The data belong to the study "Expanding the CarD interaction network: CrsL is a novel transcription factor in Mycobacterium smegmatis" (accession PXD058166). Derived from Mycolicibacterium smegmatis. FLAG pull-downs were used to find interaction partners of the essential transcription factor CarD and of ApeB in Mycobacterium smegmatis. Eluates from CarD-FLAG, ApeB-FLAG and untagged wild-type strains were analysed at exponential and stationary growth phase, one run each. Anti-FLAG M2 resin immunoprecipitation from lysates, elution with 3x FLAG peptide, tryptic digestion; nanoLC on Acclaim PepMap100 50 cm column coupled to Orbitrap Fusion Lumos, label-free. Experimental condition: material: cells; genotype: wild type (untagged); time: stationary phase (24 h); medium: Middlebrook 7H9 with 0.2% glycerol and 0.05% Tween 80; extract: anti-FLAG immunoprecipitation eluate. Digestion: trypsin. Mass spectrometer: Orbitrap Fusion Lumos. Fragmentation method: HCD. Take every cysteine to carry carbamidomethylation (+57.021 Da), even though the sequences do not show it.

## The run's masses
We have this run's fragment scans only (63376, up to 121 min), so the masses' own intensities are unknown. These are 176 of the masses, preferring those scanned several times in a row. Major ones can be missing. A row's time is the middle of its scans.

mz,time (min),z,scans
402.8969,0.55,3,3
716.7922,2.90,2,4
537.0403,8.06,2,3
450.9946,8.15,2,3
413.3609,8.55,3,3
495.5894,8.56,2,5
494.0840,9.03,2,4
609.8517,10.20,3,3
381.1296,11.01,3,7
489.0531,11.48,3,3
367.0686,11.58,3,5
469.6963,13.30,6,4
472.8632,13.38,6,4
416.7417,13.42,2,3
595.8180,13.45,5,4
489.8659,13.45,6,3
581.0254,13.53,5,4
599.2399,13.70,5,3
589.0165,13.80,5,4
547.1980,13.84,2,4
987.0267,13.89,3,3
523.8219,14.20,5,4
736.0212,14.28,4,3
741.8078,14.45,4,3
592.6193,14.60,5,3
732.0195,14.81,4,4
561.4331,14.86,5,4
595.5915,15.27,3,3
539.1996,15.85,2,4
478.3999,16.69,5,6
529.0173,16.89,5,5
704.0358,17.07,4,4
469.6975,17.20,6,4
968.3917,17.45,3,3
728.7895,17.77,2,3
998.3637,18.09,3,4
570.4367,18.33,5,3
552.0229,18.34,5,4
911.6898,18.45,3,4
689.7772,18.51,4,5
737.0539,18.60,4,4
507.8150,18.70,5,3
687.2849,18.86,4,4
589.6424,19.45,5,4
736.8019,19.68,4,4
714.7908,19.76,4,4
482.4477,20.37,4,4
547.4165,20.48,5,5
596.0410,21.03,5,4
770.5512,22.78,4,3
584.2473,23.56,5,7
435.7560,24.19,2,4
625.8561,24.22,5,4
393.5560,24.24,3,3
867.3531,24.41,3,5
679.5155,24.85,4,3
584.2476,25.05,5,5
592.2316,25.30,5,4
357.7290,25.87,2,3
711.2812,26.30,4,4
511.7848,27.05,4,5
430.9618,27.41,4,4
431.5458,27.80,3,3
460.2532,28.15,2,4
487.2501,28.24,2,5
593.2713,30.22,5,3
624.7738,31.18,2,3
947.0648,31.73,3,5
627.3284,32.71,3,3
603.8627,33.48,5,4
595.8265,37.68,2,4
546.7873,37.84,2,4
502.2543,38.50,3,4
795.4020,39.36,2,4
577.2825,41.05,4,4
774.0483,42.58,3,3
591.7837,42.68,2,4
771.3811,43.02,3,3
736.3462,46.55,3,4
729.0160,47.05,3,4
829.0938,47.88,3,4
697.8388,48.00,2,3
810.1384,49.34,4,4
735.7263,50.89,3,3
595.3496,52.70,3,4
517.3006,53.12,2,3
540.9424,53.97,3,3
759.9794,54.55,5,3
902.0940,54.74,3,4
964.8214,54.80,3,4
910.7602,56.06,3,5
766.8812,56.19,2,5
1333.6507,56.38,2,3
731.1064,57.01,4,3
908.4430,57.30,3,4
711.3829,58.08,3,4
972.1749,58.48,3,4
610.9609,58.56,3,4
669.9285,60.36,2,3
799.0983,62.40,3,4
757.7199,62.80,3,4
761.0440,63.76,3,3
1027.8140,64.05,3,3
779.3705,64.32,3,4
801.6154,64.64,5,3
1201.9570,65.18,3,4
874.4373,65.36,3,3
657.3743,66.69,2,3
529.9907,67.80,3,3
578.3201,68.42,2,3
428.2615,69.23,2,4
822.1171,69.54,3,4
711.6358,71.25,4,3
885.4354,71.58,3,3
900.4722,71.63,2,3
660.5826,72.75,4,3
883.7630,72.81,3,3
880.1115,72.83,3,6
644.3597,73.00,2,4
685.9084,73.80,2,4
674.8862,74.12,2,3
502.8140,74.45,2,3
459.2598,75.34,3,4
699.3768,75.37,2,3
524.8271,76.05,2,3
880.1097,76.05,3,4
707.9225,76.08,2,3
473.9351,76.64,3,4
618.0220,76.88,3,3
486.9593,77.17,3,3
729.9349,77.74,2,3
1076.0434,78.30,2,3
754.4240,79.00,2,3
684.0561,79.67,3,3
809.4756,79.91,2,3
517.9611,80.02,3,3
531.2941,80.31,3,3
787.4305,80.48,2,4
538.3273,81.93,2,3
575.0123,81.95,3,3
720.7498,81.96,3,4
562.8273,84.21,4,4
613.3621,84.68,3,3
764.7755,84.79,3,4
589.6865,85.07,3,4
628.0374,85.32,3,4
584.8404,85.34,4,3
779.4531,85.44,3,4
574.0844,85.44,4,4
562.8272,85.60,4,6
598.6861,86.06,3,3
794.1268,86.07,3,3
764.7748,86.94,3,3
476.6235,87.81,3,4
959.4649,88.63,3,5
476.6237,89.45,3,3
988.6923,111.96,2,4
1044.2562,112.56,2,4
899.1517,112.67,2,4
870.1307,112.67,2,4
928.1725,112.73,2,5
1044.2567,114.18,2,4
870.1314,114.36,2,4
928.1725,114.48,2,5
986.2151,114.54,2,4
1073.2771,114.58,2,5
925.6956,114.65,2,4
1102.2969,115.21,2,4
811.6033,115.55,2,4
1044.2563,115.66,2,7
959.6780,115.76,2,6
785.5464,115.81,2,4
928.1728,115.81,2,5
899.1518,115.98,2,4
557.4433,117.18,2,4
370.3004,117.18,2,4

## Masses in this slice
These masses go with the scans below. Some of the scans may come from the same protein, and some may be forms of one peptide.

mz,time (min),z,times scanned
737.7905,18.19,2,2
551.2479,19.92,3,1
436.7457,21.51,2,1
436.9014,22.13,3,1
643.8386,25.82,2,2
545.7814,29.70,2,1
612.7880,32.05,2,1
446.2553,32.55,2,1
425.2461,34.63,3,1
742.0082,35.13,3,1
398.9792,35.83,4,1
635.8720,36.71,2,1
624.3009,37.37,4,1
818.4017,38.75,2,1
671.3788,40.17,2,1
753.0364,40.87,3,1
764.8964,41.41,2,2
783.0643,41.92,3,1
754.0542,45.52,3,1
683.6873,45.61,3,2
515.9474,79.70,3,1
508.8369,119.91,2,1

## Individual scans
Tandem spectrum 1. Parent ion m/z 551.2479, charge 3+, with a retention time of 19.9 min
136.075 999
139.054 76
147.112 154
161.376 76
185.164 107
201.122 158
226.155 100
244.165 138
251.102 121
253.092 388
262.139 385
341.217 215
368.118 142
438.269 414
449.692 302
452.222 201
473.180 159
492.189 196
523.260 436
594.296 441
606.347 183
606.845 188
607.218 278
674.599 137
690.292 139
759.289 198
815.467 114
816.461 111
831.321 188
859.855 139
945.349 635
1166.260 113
Peak identities: 136.075 immonium Y, 452.222 y3, 473.180 b9^2+, 523.260 y4, 594.296 y5, 759.289 b7, 945.349 b9
Candidates: {"AADRDDDADLAAYNR": "90%"}
From: Copper resistance D (MSMEI_4585, I7G5U9)

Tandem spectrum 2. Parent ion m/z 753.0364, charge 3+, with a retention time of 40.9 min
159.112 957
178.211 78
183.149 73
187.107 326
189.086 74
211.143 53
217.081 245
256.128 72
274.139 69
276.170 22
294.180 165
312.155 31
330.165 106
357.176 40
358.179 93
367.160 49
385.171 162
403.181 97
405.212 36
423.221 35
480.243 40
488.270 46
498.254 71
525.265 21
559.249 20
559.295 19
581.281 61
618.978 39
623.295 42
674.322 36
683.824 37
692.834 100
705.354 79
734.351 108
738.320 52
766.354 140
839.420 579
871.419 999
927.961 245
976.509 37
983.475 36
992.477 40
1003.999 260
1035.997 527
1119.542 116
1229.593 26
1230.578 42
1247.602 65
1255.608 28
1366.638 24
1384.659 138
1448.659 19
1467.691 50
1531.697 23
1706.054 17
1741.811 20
Peak identities: 357.176 b4, 559.249 y11^2+, 1255.608 b12
Candidates: {"ALDGQEVTVLNDADAAGLAEER": "60%", "none of these": "40%"}
From: Polyphosphate glucokinase (MSMEG_2760, A0QW03), if the peptide is right

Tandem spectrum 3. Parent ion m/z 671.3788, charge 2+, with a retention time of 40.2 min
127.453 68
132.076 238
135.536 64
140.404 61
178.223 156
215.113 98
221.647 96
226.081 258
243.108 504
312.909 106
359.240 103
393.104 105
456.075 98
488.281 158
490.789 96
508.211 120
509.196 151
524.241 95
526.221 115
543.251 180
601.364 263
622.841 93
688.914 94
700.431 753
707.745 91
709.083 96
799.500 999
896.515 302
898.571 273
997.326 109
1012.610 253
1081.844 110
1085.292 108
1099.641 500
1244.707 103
Peak identities: 215.113 a2, 226.081 b2-NH3, 243.108 b2, 359.240 y3, 488.281 y4, 526.221 b5-NH3, 543.251 b5, 601.364 y5, 700.431 y6, 799.500 y7, 898.571 y8, 1012.610 y9, 1099.641 y10
Candidates: {"NQSNVVVIEALR": "99%"}
From: O-antigen/lipopolysaccharide ABC transporter ATP-binding protein RfbE (rfbE, I7GGD1)

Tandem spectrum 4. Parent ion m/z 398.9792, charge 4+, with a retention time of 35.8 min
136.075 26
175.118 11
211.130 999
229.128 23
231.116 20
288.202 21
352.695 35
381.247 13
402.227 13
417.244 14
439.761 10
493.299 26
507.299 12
Peak identities: 136.075 immonium Y, 175.118 y1, 288.202 y2, 352.695 b5^2+, 402.227 b6^2+, 417.244 y3, 507.299 b8^2+
Candidates: {"YRIDRVPLYELR": "90%"}
From: Probable conserved transmembrane protein (MSMEG_6400, A0R625)

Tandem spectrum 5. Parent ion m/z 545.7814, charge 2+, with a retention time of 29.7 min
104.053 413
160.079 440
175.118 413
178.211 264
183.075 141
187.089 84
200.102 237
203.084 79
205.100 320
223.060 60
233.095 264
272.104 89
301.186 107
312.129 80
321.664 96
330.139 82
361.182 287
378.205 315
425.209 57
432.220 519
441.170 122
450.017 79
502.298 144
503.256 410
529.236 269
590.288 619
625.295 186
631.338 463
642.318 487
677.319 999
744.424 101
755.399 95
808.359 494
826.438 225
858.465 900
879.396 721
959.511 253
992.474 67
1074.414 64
Peak identities: 104.053 immonium M, 175.118 y1, 205.100 a2, 233.095 b2, 272.104 b3-H2O, 502.298 y4, 631.338 y5, 744.424 y6, 858.465 y8, 959.511 y9
Candidates: {"MTGGIEEVVR": "99%"}
From: O-antigen/lipopolysaccharide ABC transporter ATP-binding protein RfbE (rfbE, I7GGD1)
Probably co-isolated: AQGSGQIIAMSSAAGER (3+, m/z 545.27): 200.102 b2, 361.182 y3, 432.220 y4, 503.256 y5, 529.236 b6, 590.288 y6, 642.318 b7, 677.319 y7, 755.399 b8, 808.359 y8, 826.438 b9, 879.396 y9, 992.474 y10

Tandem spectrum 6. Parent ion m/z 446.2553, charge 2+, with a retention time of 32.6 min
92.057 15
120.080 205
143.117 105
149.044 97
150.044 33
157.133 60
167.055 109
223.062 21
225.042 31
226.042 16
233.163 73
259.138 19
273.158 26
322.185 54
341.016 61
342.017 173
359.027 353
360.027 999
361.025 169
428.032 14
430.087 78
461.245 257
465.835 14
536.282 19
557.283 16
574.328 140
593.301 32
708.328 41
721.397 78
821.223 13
Peak identities: 120.080 immonium F, 143.117 a2, 259.138 y2-NH3, 461.245 y4, 574.328 y5, 721.397 y6
Candidates: {"GLFLGQTR": "75%", "none of these": "25%"}
From: O-antigen/lipopolysaccharide ABC transporter ATP-binding protein RfbE (rfbE, I7GGD1), if the peptide is right

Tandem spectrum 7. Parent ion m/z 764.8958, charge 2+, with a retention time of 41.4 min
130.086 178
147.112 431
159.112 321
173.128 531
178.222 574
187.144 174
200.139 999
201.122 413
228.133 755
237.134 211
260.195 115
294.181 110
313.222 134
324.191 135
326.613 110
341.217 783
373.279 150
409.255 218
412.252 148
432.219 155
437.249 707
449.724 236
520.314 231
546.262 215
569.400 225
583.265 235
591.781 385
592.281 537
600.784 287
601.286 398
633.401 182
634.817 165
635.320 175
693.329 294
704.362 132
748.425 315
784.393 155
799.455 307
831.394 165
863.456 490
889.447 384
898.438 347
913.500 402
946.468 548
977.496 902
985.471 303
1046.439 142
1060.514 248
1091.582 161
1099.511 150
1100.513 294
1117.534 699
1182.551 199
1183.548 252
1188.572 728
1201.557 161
Peak identities: 200.139 a2, 228.133 b2, 313.222 a3, 324.191 b3-NH3, 341.217 b3, 412.252 b4, 432.219 y4, 546.262 y5, 693.329 y6, 889.447 y8, 946.468 y9, 1060.514 y10, 1100.513 y11-NH3, 1117.534 y11, 1188.572 y12
Candidates: {"NLLAGNGPVFNAGER": "99%"}
From: Probable conserved transmembrane protein (MSMEG_6400, A0R625)

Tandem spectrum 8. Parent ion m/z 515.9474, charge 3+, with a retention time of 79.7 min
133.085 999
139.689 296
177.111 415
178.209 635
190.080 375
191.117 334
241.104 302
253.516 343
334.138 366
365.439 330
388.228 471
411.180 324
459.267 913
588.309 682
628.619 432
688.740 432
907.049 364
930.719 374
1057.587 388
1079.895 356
Peak identities: 191.117 a2, 334.138 b3, 388.228 y4, 459.267 y5, 588.309 y6
Candidates: {"AFDALVEIVEAAAAR": "90%"}
From: Esterase/lipase lipF (lipU, I7GDU0)

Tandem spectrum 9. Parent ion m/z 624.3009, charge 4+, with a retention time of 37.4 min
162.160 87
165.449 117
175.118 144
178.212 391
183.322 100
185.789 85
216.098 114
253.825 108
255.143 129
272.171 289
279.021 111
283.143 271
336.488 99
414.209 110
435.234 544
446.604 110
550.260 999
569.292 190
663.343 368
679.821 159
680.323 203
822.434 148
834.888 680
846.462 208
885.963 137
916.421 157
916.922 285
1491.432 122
Peak identities: 175.118 y1, 216.098 int SQ, 255.143 y2-NH3, 272.171 y2, 283.143 a2, 435.234 y3, 550.260 y4, 569.292 int PLTAAD, 663.343 y5, 834.888 b16^2+, 916.421 b17^2+, 916.922 b17^2+ iso1
Candidates: {"FYSQATGHAHPLTAADYLDYPR": "90%"}
From: Probable conserved transmembrane protein (MSMEG_6400, A0R625)

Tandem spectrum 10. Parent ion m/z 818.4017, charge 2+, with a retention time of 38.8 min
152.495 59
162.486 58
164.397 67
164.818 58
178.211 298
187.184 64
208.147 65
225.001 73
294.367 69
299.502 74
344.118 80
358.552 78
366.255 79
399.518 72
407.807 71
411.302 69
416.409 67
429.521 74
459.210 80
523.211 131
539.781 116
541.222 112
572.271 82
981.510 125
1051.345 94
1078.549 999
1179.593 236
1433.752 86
Peak identities: 344.118 b4, 539.781 y10^2+, 541.222 b6-NH3, 981.510 y9, 1078.549 y10, 1179.593 y11
Candidates: {"NGDGLTPGSAELSYVR": "90%"}
From: Phospho-N-acetylmuramoyl-pentapeptide-transferase (mraY, A0R019)

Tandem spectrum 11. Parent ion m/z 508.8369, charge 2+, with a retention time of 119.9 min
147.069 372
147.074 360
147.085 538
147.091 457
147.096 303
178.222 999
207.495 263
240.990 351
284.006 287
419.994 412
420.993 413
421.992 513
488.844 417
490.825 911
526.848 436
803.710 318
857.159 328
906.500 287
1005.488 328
Peak identities: no assignments
Candidates: unknown

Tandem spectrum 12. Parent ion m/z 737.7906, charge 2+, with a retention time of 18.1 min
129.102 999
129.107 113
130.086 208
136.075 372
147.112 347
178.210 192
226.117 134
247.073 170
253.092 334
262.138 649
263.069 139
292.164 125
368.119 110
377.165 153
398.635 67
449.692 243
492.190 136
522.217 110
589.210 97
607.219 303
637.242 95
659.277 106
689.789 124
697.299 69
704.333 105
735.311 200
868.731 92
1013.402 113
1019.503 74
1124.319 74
Peak identities: no assignments
Candidates: unassigned

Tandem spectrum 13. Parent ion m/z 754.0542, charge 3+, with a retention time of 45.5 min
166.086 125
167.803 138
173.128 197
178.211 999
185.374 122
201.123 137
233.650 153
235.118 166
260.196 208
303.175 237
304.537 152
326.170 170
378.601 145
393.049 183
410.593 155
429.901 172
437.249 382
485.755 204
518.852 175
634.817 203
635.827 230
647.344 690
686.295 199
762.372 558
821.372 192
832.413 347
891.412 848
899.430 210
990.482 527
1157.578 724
Peak identities: 303.175 y3, 326.170 int PVE, 635.827 b12^2+, 647.344 y7, 762.372 y8, 832.413 b8, 891.412 y9, 990.482 y10, 1157.578 b11
Candidates: {"KFPVSDSAPVEIVEDGTSVAGR": "90%"}
From: Esterase/lipase lipF (lipU, I7GDU0)

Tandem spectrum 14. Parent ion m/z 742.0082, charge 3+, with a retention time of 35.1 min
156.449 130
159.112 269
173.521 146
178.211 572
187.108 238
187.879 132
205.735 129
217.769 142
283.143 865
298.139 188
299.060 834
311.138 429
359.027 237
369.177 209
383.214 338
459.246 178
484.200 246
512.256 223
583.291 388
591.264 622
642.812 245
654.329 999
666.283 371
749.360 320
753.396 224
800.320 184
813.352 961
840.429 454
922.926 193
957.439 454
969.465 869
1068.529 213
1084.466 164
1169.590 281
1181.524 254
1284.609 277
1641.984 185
Peak identities: 159.112 int SV-CO, 187.108 int SV, 283.143 a2, 311.138 b2, 383.214 y3, 512.256 y4, 583.291 y5, 642.812 y12^2+, 654.329 y6, 749.360 y14^2+, 753.396 y7, 840.429 y8, 957.439 y18^2+, 969.465 y9, 1068.529 y10, 1169.590 y11, 1284.609 y12
Candidates: {"FYAGCQNVDTVESVAAEHAR": "99%"}
From: Serine hydroxymethyltransferase (glyA, A0R2V7)

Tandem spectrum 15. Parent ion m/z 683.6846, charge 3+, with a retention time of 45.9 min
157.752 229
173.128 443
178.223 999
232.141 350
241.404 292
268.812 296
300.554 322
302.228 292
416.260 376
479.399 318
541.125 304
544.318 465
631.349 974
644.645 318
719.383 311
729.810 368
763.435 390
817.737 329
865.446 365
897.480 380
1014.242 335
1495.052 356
Peak identities: 232.141 y2, 416.260 y4, 544.318 y5, 631.349 y6, 865.446 y8, 897.480 b8
Candidates: {"AIIEHYGITDASFSQALGR": "90%"}
From: ABC-type transport system periplasmic substrate-binding protein (MSMEG_1216, A0QRS0)

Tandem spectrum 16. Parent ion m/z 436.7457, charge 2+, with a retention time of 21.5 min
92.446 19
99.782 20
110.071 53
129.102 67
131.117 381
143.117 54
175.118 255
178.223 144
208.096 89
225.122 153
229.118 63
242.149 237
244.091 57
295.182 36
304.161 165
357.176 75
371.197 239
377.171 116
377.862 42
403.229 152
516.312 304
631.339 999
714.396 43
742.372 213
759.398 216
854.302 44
Peak identities: 175.118 y1, 225.122 b2-NH3, 229.118 int DL, 242.149 b2, 244.091 int QD, 304.161 y2, 357.176 b3, 371.197 y6-H2O^2+, 403.229 y3, 516.312 y4, 631.339 y5, 742.372 y6-NH3, 759.398 y6
Candidates: {"LQDLVER": "98%"}
From: O-antigen/lipopolysaccharide ABC transporter ATP-binding protein RfbE (rfbE, I7GGD1)

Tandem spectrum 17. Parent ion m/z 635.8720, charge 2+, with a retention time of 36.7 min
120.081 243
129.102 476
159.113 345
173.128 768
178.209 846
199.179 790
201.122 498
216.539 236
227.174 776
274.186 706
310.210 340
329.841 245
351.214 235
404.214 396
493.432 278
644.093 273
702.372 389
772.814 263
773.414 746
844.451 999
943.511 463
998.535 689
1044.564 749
Peak identities: 129.102 y1-H2O, 173.128 int TV-CO, 199.179 a2, 201.122 int TV, 227.174 b2, 310.210 b3-H2O, 404.214 y4, 702.372 y7, 773.414 y8, 844.451 y9, 943.511 y10, 1044.564 y11
Candidates: {"ILTVAANLAAEGK": "99%"}
From: Protein PhoH2 (phoH2, A0R2V5)

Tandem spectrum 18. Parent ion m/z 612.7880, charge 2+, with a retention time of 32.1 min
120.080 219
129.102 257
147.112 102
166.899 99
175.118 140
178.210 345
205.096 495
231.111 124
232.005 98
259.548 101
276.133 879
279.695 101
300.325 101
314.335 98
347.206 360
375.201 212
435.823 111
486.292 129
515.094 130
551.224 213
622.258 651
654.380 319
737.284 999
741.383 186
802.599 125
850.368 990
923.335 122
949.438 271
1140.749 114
Peak identities: 120.080 immonium F, 175.118 y1, 205.096 b2, 276.133 b3, 347.206 a4, 375.201 b4, 551.224 y4, 622.258 y5, 737.284 y6, 850.368 y7, 949.438 y8
Candidates: {"FGAVLDATCDR": "99%"}
From: Phosphatidylinositol phosphate synthase (pgsA, Q9F7Y9)

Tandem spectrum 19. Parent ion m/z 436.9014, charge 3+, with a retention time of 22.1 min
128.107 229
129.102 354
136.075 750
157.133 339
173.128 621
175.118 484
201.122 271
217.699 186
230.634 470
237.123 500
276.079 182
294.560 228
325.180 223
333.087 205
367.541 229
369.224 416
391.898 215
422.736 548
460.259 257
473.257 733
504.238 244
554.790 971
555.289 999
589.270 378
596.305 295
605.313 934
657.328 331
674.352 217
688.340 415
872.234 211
Peak identities: 136.075 immonium Y, 173.128 a2, 175.118 y1, 201.122 b2, 230.634 y3^2+, 422.736 y7^2+, 460.259 y3, 473.257 y8^2+, 504.238 b5-H2O, 554.790 y9^2+, 555.289 y9^2+ iso1, 596.305 y10-H2O^2+, 605.313 y10^2+, 657.328 y5-NH3, 674.352 y5
Candidates: {"VTYTGIVDERR": "99%"}
From: Probable conserved transmembrane protein (MSMEG_6400, A0R625)

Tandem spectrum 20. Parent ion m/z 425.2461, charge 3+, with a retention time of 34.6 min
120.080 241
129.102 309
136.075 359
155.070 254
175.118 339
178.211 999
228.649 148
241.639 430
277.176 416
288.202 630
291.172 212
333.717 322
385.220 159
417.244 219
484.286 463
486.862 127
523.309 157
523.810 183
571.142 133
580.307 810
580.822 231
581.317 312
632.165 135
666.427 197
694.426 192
Relative to scan 4, this peptide measures about 319.17 Da lighter. Shared peaks include scan 4's y1, y2 and y3.
Peak identities: 136.075 immonium Y, 175.118 y1, 288.202 y2, 291.172 b5^2+, 385.220 b3, 417.244 y3, 484.286 b4, 523.309 y8^2+, 523.810 y8^2+ iso1, 580.307 y4, 580.822 y9^2+, 666.427 a6, 694.426 b6
Candidates: {"IDRVPLYELR": "99%"}
From: Probable conserved transmembrane protein (MSMEG_6400, A0R625)

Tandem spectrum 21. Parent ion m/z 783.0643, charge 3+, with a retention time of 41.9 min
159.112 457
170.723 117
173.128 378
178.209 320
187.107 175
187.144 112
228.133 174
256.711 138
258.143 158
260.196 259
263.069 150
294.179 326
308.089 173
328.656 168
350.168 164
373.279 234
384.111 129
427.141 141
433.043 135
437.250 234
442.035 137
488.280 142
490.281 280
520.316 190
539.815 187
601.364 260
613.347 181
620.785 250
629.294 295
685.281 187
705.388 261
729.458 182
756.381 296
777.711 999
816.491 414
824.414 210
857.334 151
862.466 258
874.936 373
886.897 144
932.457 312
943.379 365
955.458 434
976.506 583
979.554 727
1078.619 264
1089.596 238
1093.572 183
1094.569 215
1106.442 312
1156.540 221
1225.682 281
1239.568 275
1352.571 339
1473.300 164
Peak identities: 258.143 y2-NH3, 350.168 int VYS, 488.280 y4, 490.281 y8^2+, 539.815 y9^2+, 601.364 y5, 613.347 y10^2+, 729.458 y6, 816.491 y7, 979.554 y8, 1078.619 y9, 1225.682 y10
Candidates: {"QPIM(ox)NTNGSYFVYSKLNVQK": "85%", "none of these": "15%"}

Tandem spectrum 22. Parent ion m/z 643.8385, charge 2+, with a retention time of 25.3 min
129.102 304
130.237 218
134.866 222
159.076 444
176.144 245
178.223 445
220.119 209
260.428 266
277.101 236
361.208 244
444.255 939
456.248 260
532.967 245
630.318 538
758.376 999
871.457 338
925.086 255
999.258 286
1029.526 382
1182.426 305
Peak identities: 159.076 b2, 444.255 y4, 630.318 y6, 758.376 y7, 871.457 y8, 1029.526 y10
Candidates: {"SAVSALQADPTAR": "99%"}
From: Copper resistance D (MSMEI_4585, I7G5U9)

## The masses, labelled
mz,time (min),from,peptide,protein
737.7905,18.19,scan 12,unknown,-
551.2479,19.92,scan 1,AADRDDDADLAAYNR,Copper resistance D (I7G5U9)
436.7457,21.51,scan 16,LQDLVER,rfbE
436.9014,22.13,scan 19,VTYTGIVDERR,Probable conserved transmembrane protein (A0R625)
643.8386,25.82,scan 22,SAVSALQADPTAR,Copper resistance D (I7G5U9)
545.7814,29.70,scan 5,MTGGIEEVVR,rfbE
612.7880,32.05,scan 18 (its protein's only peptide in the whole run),FGAVLDATCDR,pgsA (rests on one peptide)
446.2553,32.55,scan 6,GLFLGQTR (uncertain),"rfbE, if the peptide is right"
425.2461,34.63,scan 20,IDRVPLYELR,Probable conserved transmembrane protein (A0R625)
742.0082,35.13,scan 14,FYAGCQNVDTVESVAAEHAR,glyA
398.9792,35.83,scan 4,YRIDRVPLYELR,Probable conserved transmembrane protein (A0R625)
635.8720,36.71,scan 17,ILTVAANLAAEGK,phoH2
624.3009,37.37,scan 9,FYSQATGHAHPLTAADYLDYPR,Probable conserved transmembrane protein (A0R625)
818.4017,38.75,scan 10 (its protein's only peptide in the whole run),NGDGLTPGSAELSYVR,mraY (rests on one peptide)
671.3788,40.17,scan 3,NQSNVVVIEALR,rfbE
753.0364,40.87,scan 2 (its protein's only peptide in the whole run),ALDGQEVTVLNDADAAGLAEER (uncertain),"Polyphosphate glucokinase (A0QW03), if the peptide is right (rests on one peptide)"
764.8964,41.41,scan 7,NLLAGNGPVFNAGER,Probable conserved transmembrane protein (A0R625)
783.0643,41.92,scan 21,QPIM(ox)NTNGSYFVYSKLNVQK,-
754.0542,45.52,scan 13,KFPVSDSAPVEIVEDGTSVAGR,lipU
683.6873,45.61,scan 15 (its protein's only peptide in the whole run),AIIEHYGITDASFSQALGR,ABC-type transport system periplasmic substrate-binding protein (A0QRS0) (rests on one peptide)
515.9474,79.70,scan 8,AFDALVEIVEAAAAR,lipU
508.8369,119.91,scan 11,unknown,-

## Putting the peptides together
- Scans 1 and 22: 2 peptides of Copper resistance D (MSMEI_4585, I7G5U9). These scans cover residues 302-314 and 645-659 of its 672 residues.
- Scans 3, 5 and 16: 3 peptides of O-antigen/lipopolysaccharide ABC transporter ATP-binding protein RfbE (rfbE, I7GGD1). These scans cover residues 43-54, 200-206 and 237-246 of its 269 residues. Scan 6 may belong here too.
- Scans 4, 7, 9, 19 and 20: 5 peptides of Probable conserved transmembrane protein (MSMEG_6400, A0R625). These scans cover residues 39-53, 414-446 and 612-623 of its 645 residues.
- Scans 8 and 13: 2 peptides of Esterase/lipase lipF (lipU, I7GDU0). These scans cover residues 28-49 and 249-263 of its 348 residues.